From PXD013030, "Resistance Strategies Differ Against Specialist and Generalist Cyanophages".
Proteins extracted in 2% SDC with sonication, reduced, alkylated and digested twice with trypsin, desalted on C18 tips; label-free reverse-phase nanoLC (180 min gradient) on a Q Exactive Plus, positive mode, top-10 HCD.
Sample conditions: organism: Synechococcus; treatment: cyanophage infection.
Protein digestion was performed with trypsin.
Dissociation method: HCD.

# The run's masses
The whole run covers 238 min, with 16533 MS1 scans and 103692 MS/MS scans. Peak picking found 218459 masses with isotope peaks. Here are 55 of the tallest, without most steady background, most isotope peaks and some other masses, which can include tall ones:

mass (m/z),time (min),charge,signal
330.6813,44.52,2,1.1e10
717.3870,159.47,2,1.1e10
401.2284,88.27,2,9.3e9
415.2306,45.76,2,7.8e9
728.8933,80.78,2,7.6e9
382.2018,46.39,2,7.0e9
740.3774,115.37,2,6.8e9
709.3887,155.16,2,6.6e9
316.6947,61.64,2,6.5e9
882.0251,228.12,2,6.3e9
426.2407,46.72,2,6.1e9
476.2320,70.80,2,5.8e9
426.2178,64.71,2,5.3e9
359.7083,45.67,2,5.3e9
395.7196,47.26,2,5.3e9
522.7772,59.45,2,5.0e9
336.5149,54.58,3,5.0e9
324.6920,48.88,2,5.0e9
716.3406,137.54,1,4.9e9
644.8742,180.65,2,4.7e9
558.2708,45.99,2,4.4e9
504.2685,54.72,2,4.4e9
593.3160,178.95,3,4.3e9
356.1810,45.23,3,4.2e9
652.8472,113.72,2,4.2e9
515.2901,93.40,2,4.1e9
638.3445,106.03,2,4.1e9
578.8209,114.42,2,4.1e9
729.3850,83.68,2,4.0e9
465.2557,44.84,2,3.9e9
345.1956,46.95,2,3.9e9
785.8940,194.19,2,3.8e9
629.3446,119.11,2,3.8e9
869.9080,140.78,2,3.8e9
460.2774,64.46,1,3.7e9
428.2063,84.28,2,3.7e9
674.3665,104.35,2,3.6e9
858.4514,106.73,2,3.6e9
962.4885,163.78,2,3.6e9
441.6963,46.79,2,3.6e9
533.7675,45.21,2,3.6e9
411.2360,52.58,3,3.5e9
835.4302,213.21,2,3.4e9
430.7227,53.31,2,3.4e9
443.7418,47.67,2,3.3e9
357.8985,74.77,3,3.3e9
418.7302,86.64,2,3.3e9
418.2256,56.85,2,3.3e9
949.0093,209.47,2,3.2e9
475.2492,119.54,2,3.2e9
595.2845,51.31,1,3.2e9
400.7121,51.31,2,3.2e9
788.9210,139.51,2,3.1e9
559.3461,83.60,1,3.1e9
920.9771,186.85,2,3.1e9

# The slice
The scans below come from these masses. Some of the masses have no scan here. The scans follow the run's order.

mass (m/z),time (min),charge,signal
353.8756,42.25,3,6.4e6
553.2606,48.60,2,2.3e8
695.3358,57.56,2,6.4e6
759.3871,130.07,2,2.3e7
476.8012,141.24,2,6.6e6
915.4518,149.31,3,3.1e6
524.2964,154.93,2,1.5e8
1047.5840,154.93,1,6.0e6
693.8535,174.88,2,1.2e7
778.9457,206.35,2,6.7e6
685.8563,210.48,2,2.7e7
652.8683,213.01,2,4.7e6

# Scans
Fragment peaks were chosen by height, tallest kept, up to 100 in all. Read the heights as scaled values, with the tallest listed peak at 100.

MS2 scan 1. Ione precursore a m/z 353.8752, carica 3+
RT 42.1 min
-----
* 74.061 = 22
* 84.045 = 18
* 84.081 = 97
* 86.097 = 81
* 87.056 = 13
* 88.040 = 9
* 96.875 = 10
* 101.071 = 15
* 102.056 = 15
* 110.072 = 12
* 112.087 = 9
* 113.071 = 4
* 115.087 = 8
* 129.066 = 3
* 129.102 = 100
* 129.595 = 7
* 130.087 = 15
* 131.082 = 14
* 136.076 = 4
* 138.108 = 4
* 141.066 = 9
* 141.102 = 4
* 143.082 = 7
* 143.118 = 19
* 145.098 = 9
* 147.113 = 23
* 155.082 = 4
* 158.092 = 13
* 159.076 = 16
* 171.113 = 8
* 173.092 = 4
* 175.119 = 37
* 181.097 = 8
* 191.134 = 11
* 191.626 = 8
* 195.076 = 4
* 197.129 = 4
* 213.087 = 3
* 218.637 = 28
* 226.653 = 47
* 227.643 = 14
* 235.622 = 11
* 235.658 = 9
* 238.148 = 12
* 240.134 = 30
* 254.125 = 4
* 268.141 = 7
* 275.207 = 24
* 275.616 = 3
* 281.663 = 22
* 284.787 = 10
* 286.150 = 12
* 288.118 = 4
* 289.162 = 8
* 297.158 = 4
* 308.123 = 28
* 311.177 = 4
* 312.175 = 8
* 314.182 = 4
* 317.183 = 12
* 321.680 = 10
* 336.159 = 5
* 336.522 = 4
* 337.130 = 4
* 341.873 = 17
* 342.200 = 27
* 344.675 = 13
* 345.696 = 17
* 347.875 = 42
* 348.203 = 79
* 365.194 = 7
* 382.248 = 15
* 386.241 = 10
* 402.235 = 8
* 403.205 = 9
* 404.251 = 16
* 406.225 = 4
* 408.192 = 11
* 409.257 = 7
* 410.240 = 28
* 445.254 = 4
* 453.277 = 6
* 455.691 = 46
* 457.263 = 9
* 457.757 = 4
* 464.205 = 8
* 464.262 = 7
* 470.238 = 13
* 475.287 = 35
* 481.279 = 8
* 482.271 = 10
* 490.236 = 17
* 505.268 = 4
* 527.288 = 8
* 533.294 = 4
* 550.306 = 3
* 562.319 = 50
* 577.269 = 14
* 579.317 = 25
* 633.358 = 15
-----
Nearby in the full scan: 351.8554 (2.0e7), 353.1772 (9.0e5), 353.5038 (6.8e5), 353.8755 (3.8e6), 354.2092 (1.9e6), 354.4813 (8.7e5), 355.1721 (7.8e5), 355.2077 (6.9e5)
Interpretation: QKGIASAEKK
Estimated confidence: 0.90
Fragment ions: 147.113 is y(1), 74.061 is y(1)²⁺, 275.207 is y(2), 138.108 is y(2)²⁺, 404.251 is y(3), 475.287 is y(4), 238.148 is y(4)²⁺, 562.319 is y(5), 281.663 is y(5)²⁺, 633.358 is y(6), 317.183 is y(6)²⁺, 402.235 is y(8)²⁺, 314.182 is b(3), 457.263 is b(9)²⁺, 129.102 is y(1)-H2O, 130.087 is y(1)-NH3, 129.595 is y(2)-NH3²⁺, 386.241 is y(3)-H2O, 240.134 is b(2)-NH3, 297.158 is b(3)-NH3, 409.257 is b(4)-H2O, 410.240 is b(4)-NH3, 481.279 is b(5)-NH3, 101.071 is a(1), 347.875 is parent-H2O³⁺, 348.203 is parent-NH3³⁺, 288.118 is int SAE, 84.045 is imm. E-H2O, 84.081 is imm. K-NH3, 86.097 is imm. L/I, 102.056 is imm. E

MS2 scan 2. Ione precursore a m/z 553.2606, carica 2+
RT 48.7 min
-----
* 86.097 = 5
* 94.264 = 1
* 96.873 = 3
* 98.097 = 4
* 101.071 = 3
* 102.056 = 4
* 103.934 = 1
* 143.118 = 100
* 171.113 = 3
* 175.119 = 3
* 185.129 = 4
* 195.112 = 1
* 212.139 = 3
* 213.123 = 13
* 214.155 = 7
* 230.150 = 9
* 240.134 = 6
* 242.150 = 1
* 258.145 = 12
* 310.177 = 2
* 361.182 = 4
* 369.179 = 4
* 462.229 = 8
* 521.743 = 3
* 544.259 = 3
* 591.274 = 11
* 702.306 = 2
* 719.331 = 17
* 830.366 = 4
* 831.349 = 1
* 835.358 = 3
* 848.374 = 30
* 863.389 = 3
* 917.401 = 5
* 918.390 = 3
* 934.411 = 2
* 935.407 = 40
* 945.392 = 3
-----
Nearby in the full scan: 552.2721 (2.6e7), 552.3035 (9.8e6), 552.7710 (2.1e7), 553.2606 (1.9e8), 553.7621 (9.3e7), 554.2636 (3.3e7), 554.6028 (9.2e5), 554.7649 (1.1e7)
Interpretation: [+57.0215]-LSEQETGER
Estimated confidence: 0.65
Close rivals: other (0.35)
Fragment ions: 175.119 is y(1), 361.182 is y(3), 462.229 is y(4), 591.274 is y(5), 719.331 is y(6), 848.374 is y(7), 935.407 is y(8), 171.113 is b(1), 258.145 is b(2), 702.306 is y(6)-NH3, 830.366 is y(7)-H2O, 831.349 is y(7)-NH3, 917.401 is y(8)-H2O, 240.134 is b(2)-H2O, 369.179 is b(3)-H2O, 143.118 is a(1), 230.150 is a(2), 544.259 is parent-H2O²⁺, 86.097 is imm. L/I, 101.071 is imm. Q, 102.056 is imm. E

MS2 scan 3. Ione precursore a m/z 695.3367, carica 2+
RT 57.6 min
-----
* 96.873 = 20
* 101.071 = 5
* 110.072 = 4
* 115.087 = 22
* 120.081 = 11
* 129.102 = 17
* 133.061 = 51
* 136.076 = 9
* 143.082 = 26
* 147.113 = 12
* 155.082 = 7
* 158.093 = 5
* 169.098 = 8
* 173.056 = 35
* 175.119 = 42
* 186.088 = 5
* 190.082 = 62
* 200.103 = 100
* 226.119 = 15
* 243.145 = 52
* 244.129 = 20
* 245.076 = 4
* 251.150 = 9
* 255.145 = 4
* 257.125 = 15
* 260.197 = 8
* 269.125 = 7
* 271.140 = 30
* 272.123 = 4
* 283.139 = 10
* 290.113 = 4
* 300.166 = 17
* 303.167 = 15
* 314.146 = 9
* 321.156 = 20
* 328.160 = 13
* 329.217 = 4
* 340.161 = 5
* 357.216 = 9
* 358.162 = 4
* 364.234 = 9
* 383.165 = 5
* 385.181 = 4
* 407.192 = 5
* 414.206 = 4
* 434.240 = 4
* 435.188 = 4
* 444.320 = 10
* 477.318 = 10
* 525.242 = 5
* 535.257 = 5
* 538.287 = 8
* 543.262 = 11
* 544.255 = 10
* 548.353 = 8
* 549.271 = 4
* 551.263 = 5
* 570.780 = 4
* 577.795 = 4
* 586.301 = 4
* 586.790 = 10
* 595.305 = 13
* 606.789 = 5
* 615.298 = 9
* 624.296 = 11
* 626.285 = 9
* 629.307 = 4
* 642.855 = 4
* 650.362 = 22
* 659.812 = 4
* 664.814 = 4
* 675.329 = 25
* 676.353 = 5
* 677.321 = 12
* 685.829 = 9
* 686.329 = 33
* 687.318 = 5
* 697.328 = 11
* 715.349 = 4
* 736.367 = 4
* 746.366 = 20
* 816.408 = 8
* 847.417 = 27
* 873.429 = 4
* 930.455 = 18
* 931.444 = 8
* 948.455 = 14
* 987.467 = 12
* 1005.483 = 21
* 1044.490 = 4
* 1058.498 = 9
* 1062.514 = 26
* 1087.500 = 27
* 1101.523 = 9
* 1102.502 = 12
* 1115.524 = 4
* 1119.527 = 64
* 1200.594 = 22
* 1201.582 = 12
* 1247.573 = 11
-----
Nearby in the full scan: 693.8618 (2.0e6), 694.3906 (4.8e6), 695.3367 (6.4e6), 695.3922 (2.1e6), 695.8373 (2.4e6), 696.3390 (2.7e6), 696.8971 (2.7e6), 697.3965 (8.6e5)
Interpretation: AAGAGGGTTAKDELGN
Estimated confidence: 0.99
Fragment ions: 133.061 is y(1), 190.082 is y(2), 303.167 is y(3), 675.329 is y(6), 746.366 is y(7), 847.417 is y(8), 948.455 is y(9), 1005.483 is y(10), 1062.514 is y(11), 1119.527 is y(12), 1247.573 is y(14), 624.296 is y(14)²⁺, 659.812 is y(15)²⁺, 143.082 is b(2), 200.103 is b(3), 271.140 is b(4), 328.160 is b(5), 385.181 is b(6), 1087.500 is b(13), 544.255 is b(13)²⁺, 1200.594 is b(14), 629.307 is b(15)²⁺, 173.056 is y(2)-NH3, 930.455 is y(9)-H2O, 931.444 is y(9)-NH3, 987.467 is y(10)-H2O, 1044.490 is y(11)-H2O, 1101.523 is y(12)-H2O, 1102.502 is y(12)-NH3, 551.263 is y(12)-H2O²⁺, 615.298 is y(14)-H2O²⁺, 525.242 is b(8)-H2O, 626.285 is b(9)-H2O, 697.328 is b(10)-H2O, 535.257 is b(13)-H2O²⁺, 115.087 is a(2), 243.145 is a(4), 300.166 is a(5), 686.329 is parent-H2O²⁺, 186.088 is int GAG, 244.129 is int KD, 245.076 is int DE, 257.125 is int AGAG, 358.162 is int DEL

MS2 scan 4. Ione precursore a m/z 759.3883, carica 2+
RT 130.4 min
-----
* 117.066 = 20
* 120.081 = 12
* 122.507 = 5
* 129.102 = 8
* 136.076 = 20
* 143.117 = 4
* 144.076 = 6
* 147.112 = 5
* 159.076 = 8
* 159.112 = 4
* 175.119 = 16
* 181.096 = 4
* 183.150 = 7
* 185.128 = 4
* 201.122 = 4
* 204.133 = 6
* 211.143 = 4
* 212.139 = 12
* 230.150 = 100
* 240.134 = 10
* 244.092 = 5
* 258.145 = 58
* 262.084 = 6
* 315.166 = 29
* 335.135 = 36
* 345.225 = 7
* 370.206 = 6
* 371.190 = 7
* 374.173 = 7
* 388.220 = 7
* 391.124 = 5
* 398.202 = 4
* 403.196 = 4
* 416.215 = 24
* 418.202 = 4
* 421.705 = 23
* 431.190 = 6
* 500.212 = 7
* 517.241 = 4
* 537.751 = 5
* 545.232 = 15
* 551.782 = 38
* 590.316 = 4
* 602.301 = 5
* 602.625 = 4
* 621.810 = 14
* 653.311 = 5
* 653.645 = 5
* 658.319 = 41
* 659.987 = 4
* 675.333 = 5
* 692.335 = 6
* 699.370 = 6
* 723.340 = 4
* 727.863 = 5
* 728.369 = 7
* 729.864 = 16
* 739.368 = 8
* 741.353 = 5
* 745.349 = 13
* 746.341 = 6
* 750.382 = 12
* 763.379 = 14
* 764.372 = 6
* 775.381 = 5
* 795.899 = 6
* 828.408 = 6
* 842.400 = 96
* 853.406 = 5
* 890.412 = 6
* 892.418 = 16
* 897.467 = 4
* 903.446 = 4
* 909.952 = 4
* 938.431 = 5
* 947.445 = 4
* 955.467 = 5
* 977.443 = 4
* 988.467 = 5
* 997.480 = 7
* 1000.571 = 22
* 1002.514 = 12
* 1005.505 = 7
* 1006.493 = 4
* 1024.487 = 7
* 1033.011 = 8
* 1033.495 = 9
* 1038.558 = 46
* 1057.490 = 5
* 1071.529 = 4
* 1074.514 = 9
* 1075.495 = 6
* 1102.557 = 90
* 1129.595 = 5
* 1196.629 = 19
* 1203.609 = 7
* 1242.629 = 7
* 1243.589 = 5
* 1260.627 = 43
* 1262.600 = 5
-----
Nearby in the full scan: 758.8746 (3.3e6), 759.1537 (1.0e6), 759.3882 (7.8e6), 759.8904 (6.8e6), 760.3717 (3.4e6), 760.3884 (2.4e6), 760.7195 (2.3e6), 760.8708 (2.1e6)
Interpretation: none found

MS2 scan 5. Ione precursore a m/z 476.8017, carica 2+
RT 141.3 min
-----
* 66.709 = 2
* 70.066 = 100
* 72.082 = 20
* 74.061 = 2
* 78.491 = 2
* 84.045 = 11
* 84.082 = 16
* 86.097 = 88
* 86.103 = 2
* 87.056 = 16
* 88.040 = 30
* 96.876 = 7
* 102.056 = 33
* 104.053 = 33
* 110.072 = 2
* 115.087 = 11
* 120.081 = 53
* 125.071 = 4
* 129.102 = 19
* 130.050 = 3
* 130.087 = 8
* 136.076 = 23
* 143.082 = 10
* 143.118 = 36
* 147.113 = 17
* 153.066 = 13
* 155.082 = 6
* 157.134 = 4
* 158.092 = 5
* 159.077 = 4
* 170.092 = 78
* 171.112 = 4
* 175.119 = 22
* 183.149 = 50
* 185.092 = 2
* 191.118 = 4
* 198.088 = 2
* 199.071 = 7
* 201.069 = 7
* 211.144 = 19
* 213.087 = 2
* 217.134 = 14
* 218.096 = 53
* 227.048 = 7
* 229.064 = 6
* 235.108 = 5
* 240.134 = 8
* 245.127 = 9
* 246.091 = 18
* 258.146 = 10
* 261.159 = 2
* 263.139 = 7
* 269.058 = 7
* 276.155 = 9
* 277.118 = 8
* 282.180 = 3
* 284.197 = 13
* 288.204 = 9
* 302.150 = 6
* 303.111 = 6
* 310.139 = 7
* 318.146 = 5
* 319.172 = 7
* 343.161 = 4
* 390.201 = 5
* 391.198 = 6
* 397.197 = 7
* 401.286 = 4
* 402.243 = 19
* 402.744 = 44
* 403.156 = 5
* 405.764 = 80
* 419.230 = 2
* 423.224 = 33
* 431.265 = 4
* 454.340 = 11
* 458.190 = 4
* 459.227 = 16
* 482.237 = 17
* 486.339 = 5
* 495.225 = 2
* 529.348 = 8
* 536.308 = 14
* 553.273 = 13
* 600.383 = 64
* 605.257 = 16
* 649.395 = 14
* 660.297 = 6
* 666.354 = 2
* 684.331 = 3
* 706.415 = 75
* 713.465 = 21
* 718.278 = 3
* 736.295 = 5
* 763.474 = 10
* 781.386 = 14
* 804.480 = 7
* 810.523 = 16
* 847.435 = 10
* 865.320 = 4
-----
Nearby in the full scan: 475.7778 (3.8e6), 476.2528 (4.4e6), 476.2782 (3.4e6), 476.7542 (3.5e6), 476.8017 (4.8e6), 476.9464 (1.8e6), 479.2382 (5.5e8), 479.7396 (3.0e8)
Interpretation: AAPIAQLLR
Estimated confidence: 0.99
Fragment ions: 175.119 is y(1), 288.204 is y(2), 401.286 is y(3), 529.348 is y(4), 600.383 is y(5), 713.465 is y(6), 810.523 is y(7), 405.764 is y(7)²⁺, 143.082 is b(2), 240.134 is b(3), 158.092 is y(1)-NH3, 125.071 is b(2)-H2O, 115.087 is a(2), 282.180 is int API, 70.066 is imm. P, 84.045 is imm. Q-NH3, 86.097 is imm. L/I
Likely co-fragmented peptide: NMGLIFEK (2+, m/z 476.25): 147.113 is y(1), 246.091 is b(2), 276.155 is y(2), 303.111 is b(3), 423.224 is y(3), 536.308 is y(4), 649.395 is y(5), 706.415 is y(6)

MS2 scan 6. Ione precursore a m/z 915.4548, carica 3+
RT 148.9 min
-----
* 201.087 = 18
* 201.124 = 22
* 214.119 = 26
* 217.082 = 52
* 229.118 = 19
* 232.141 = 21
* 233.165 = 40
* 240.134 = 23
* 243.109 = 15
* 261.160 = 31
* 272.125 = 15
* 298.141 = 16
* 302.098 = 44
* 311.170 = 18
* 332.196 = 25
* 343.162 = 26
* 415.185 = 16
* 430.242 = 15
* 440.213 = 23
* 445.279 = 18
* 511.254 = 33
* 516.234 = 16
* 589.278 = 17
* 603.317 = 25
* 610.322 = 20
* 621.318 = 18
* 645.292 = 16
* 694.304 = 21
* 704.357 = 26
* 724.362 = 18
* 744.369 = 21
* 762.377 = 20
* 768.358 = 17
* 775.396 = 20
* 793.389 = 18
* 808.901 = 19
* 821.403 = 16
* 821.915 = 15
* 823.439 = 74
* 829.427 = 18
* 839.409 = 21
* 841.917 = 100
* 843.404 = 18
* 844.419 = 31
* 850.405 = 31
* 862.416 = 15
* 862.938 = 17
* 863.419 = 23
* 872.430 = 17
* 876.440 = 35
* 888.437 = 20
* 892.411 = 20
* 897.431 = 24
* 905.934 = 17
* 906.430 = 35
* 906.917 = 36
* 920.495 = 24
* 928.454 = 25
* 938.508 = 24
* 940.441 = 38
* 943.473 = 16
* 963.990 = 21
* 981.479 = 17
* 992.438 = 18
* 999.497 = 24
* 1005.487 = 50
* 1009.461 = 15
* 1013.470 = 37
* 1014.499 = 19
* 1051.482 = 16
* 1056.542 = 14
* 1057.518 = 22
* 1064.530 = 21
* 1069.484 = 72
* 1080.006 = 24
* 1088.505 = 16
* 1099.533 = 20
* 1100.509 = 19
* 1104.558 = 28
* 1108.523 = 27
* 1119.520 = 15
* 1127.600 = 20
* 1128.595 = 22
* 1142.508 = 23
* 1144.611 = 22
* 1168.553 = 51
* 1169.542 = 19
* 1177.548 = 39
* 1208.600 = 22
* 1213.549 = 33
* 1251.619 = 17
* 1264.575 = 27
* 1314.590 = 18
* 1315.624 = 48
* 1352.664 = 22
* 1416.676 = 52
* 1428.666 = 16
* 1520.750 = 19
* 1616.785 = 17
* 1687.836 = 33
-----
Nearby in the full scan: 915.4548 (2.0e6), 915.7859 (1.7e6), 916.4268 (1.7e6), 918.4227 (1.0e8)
Interpretation: FIALDEQQK[+57.0215]QSAAEAPAAAEAVNVES
Estimated confidence: 0.25
Close rivals: FIALDE[+57.0215]QQKQSAAEAPAAAEAVNVES (0.05); other (0.70)
Fragment ions for the first candidate: 1057.518 is y(11), 261.160 is b(2), 332.196 is b(3), 445.279 is b(4), 744.369 is b(13)²⁺, 1616.785 is b(14), 808.901 is b(14)²⁺, 1687.836 is b(15), 844.419 is b(15)²⁺, 928.454 is b(17)²⁺, 963.990 is b(18)²⁺, 999.497 is b(19)²⁺, 1099.533 is b(21)²⁺, 217.082 is y(2)-H2O, 621.318 is b(10)-NH3²⁺, 233.165 is a(2)

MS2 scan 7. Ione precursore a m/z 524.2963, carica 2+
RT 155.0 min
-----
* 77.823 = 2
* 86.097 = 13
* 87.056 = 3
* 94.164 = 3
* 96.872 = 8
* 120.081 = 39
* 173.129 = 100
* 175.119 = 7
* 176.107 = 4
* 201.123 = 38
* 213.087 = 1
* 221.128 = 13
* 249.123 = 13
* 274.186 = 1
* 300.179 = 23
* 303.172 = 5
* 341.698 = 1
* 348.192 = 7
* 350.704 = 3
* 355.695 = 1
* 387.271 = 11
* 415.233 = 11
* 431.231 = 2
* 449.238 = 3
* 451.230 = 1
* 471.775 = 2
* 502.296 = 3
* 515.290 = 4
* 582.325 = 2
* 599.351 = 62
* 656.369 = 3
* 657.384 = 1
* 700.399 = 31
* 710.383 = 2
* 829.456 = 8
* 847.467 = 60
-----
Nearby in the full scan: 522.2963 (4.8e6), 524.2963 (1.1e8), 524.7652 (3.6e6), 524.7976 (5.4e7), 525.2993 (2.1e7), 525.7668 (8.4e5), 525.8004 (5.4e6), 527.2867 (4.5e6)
Interpretation: SLFTPDLVR
Estimated confidence: 0.99
Fragment ions: 175.119 is y(1), 274.186 is y(2), 387.271 is y(3), 502.296 is y(4), 599.351 is y(5), 300.179 is y(5)²⁺, 700.399 is y(6), 350.704 is y(6)²⁺, 847.467 is y(7), 201.123 is b(2), 348.192 is b(3), 449.238 is b(4), 582.325 is y(5)-NH3, 341.698 is y(6)-H2O²⁺, 829.456 is y(7)-H2O, 415.233 is y(7)-H2O²⁺, 471.775 is y(8)-H2O²⁺, 431.231 is b(4)-H2O, 173.129 is a(2), 515.290 is parent-H2O²⁺, 213.087 is int PD, 221.128 is int FT-CO, 249.123 is int FT, 86.097 is imm. L/I, 120.081 is imm. F

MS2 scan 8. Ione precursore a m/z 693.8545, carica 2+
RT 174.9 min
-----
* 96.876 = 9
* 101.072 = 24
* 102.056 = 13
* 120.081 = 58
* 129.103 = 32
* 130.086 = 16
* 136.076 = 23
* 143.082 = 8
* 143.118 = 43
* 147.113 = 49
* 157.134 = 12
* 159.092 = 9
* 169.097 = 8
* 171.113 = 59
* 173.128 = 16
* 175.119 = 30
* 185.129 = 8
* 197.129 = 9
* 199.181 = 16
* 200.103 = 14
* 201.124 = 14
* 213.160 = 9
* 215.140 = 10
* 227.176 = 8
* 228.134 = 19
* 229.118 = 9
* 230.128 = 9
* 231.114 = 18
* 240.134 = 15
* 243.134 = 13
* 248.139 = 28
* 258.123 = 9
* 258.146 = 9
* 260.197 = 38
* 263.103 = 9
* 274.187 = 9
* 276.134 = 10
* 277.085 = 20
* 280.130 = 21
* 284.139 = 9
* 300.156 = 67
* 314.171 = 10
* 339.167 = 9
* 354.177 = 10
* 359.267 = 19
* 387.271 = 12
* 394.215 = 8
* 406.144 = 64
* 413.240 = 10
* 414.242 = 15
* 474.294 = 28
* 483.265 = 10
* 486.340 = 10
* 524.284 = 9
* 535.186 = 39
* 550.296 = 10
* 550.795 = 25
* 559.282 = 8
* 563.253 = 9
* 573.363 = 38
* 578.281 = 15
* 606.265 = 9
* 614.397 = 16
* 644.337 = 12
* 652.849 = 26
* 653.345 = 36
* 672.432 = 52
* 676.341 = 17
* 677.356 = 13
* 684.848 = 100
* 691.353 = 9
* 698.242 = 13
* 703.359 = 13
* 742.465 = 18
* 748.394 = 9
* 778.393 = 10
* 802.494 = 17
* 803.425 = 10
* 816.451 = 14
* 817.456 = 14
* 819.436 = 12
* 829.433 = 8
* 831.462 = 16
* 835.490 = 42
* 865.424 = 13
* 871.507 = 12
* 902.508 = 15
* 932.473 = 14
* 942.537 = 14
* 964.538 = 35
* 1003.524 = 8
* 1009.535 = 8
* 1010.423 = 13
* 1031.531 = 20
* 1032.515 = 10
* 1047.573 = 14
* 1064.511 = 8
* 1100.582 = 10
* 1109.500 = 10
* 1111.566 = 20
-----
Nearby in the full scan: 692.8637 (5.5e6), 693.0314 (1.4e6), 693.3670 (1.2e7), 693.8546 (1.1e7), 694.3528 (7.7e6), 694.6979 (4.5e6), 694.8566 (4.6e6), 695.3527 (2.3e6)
Interpretation: QFM[+15.9949]EYVVDVLK
Estimated confidence: 0.99
Fragment ions: 147.113 is y(1), 260.197 is y(2), 359.267 is y(3), 474.294 is y(4), 573.363 is y(5), 672.432 is y(6), 835.490 is y(7), 964.538 is y(8), 1111.566 is y(9), 276.134 is b(2), 129.103 is y(1)-H2O, 130.086 is y(1)-NH3, 1047.573 is y(9)-CH4SO, 258.123 is b(2)-H2O, 406.144 is b(3)-NH3, 535.186 is b(4)-NH3, 698.242 is b(5)-NH3, 1010.423 is b(8)-H2O, 1109.500 is b(9)-H2O, 101.072 is a(1), 248.139 is a(2), 684.848 is parent-H2O²⁺, 314.171 is int VVD, 413.240 is int VVDV, 102.056 is imm. E, 120.081 is imm. F, 136.076 is imm. Y

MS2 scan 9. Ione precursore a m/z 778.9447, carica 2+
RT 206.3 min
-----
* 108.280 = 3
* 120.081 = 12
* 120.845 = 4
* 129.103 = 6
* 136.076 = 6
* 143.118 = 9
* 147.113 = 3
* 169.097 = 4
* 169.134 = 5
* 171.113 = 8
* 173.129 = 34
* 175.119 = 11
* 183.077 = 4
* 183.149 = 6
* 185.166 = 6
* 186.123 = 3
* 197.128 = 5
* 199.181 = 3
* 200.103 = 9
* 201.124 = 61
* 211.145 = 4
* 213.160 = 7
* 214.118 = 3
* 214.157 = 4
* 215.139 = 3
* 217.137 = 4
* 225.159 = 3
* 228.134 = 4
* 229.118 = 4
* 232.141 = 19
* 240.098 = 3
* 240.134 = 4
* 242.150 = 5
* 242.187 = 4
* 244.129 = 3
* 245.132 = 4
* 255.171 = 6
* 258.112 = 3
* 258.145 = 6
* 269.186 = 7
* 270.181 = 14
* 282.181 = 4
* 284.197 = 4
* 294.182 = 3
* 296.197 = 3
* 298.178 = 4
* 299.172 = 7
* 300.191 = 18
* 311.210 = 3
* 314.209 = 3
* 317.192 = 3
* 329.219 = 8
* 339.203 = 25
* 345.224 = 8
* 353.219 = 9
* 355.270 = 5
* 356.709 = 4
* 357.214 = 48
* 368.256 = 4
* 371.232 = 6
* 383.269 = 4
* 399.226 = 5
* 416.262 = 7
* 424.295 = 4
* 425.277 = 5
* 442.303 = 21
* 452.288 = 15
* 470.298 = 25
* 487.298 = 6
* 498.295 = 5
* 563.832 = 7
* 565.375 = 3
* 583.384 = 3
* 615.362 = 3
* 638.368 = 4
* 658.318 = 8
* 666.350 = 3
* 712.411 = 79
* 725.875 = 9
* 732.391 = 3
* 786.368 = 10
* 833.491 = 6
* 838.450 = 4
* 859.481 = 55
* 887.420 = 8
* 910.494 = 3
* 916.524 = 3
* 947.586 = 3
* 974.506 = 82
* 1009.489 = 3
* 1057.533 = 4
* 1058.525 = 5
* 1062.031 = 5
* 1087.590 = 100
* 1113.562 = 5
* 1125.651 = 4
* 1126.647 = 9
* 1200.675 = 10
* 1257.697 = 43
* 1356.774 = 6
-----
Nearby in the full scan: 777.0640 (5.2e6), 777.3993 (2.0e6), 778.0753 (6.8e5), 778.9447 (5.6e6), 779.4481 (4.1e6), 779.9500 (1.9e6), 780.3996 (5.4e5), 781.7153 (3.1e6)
Interpretation: SLVGIIDFPQAAIGR
Estimated confidence: 0.99
Fragment ions: 175.119 is y(1), 232.141 is y(2), 345.224 is y(3), 416.262 is y(4), 487.298 is y(5), 615.362 is y(6), 712.411 is y(7), 356.709 is y(7)²⁺, 859.481 is y(8), 974.506 is y(9), 1087.590 is y(10), 1200.675 is y(11), 1257.697 is y(12), 1356.774 is y(13), 201.124 is b(2), 300.191 is b(3), 357.214 is b(4), 470.298 is b(5), 583.384 is b(6), 282.181 is b(3)-H2O, 339.203 is b(4)-H2O, 452.288 is b(5)-H2O, 565.375 is b(6)-H2O, 173.129 is a(2), 329.219 is a(4), 442.303 is a(5), 143.118 is int GI-CO, 171.113 is int GI, 185.166 is int LV-CO, 200.103 is int QA, 213.160 is int LV, 229.118 is int ID, 242.150 is int AIG, 270.181 is int LVG, 284.197 is int GII, 399.226 is int GIID, 120.081 is imm. F

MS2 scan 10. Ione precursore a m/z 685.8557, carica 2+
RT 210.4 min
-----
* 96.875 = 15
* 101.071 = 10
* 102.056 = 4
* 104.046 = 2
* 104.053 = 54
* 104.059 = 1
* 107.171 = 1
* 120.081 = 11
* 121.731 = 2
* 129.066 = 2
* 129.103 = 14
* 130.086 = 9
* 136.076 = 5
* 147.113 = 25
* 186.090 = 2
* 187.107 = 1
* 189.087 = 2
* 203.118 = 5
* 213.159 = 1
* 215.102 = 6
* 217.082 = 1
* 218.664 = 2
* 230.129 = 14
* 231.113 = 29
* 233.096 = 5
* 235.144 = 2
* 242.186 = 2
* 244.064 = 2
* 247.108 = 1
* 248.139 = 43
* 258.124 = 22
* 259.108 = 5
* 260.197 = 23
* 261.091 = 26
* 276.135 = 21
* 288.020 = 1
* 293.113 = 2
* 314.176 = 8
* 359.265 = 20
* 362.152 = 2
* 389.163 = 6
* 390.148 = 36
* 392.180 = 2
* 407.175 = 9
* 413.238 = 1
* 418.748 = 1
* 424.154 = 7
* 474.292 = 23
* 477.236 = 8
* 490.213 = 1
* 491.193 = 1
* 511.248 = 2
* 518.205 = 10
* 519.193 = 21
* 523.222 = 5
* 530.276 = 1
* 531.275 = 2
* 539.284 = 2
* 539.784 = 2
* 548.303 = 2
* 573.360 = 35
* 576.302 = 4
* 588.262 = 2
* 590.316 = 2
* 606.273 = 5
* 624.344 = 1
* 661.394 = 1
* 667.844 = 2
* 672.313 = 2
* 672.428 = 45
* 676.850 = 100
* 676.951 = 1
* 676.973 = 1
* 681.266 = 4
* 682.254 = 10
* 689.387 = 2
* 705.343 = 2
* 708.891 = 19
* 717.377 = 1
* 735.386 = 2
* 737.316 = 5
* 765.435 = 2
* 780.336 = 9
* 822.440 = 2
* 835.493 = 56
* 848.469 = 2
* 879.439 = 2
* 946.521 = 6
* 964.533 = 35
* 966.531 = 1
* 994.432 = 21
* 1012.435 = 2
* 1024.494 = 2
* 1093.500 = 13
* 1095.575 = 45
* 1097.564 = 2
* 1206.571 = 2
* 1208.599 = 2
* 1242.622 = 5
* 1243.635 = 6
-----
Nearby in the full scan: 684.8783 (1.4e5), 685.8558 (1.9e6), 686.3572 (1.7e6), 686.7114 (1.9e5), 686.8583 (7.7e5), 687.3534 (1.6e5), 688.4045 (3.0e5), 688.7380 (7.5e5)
Against scan 8, the neutral mass is about 16.00 Da lighter. Recurring here: that scan's y(1), y(2), y(3), y(4), y(5), y(6), y(7) and y(8). Shifted by that mass: scan 8's y(9) to 1095.575.
Interpretation: QFMEYVVDVLK
Estimated confidence: 0.99
Fragment ions: 147.113 is y(1), 260.197 is y(2), 359.265 is y(3), 474.292 is y(4), 573.360 is y(5), 672.428 is y(6), 835.493 is y(7), 964.533 is y(8), 1095.575 is y(9), 276.135 is b(2), 407.175 is b(3), 1012.435 is b(8), 129.103 is y(1)-H2O, 130.086 is y(1)-NH3, 242.186 is y(2)-H2O, 946.521 is y(8)-H2O, 539.284 is y(9)-H2O²⁺, 258.124 is b(2)-H2O, 259.108 is b(2)-NH3, 389.163 is b(3)-H2O, 390.148 is b(3)-NH3, 518.205 is b(4)-H2O, 519.193 is b(4)-NH3, 681.266 is b(5)-H2O, 682.254 is b(5)-NH3, 780.336 is b(6)-H2O, 994.432 is b(8)-H2O, 1093.500 is b(9)-H2O, 101.071 is a(1), 248.139 is a(2), 676.850 is parent-H2O²⁺, 187.107 is int VD-CO, 213.159 is int VL, 215.102 is int VD, 233.096 is int ME-CO, 261.091 is int ME, 293.113 is int EY, 392.180 is int EYV, 413.238 is int VVDV, 424.154 is int MEY, 477.236 is int YVVD, 523.222 is int MEYV, 102.056 is imm. E, 104.053 is imm. M, 120.081 is imm. F, 136.076 is imm. Y, 539.784 is y(9)-H2O²⁺ 13C

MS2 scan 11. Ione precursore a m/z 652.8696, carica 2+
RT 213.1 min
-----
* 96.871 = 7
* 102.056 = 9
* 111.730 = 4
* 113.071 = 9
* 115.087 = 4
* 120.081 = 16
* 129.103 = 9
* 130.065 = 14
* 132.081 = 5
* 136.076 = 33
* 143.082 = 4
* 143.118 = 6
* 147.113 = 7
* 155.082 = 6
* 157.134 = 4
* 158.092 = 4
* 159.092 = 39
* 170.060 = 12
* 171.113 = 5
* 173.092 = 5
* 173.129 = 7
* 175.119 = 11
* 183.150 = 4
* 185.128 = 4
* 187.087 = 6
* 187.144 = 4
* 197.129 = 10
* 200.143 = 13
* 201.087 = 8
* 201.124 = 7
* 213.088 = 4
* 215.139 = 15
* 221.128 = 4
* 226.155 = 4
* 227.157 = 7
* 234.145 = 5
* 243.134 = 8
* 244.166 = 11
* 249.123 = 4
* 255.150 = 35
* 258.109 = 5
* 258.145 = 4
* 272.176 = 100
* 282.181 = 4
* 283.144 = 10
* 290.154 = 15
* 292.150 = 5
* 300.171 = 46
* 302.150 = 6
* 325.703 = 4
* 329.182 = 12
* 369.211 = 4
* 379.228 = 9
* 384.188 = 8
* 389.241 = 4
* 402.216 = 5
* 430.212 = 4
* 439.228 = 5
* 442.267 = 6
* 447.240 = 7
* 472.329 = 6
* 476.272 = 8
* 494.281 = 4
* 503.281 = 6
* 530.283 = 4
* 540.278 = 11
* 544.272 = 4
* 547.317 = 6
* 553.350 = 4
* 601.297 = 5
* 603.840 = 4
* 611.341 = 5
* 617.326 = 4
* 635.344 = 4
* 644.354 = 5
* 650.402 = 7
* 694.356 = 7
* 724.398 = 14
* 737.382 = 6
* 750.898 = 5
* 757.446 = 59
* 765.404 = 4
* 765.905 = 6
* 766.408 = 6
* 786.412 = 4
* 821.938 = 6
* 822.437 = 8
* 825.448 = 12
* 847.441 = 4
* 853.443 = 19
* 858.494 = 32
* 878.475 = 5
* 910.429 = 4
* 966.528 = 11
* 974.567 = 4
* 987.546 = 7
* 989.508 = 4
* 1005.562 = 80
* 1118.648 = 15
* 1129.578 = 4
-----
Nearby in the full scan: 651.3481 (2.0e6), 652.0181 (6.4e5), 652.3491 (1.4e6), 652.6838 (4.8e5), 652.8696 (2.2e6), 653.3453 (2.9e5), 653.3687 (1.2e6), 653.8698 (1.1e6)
Interpretation: WLFTPLASLEK
Estimated confidence: 0.99
Fragment ions: 147.113 is y(1), 389.241 is y(3), 476.272 is y(4), 757.446 is y(7), 379.228 is y(7)²⁺, 858.494 is y(8), 1005.562 is y(9), 503.281 is y(9)²⁺, 1118.648 is y(10), 300.171 is b(2), 447.240 is b(3), 129.103 is y(1)-H2O, 258.145 is y(2)-H2O, 987.546 is y(9)-H2O, 494.281 is y(9)-H2O²⁺, 530.283 is b(4)-H2O, 272.176 is a(2), 644.354 is parent-NH3²⁺, 157.134 is int LA-CO, 173.129 is int SL-CO, 185.128 is int LA, 201.124 is int SL, 215.139 is int LE-CO, 221.128 is int FT-CO, 243.134 is int LE, 249.123 is int FT, 282.181 is int PLA, 369.211 is int PLAS, 611.341 is int PLASLE, 102.056 is imm. E, 120.081 is imm. F, 159.092 is imm. W

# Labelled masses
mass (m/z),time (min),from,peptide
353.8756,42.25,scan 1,QKGIASAEKK
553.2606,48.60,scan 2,[+57.0215]-LSEQETGER (uncertain)
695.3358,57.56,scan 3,AAGAGGGTTAKDELGN
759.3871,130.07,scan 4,not assigned
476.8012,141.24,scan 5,AAPIAQLLR
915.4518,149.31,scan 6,FIALDEQQK[+57.0215]QSAAEAPAAAEAVNVES (only a guess)
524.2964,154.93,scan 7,SLFTPDLVR
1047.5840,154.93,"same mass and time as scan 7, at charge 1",SLFTPDLVR
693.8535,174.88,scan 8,QFM[+15.9949]EYVVDVLK
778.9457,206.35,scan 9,SLVGIIDFPQAAIGR
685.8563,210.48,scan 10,QFMEYVVDVLK
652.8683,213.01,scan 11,WLFTPLASLEK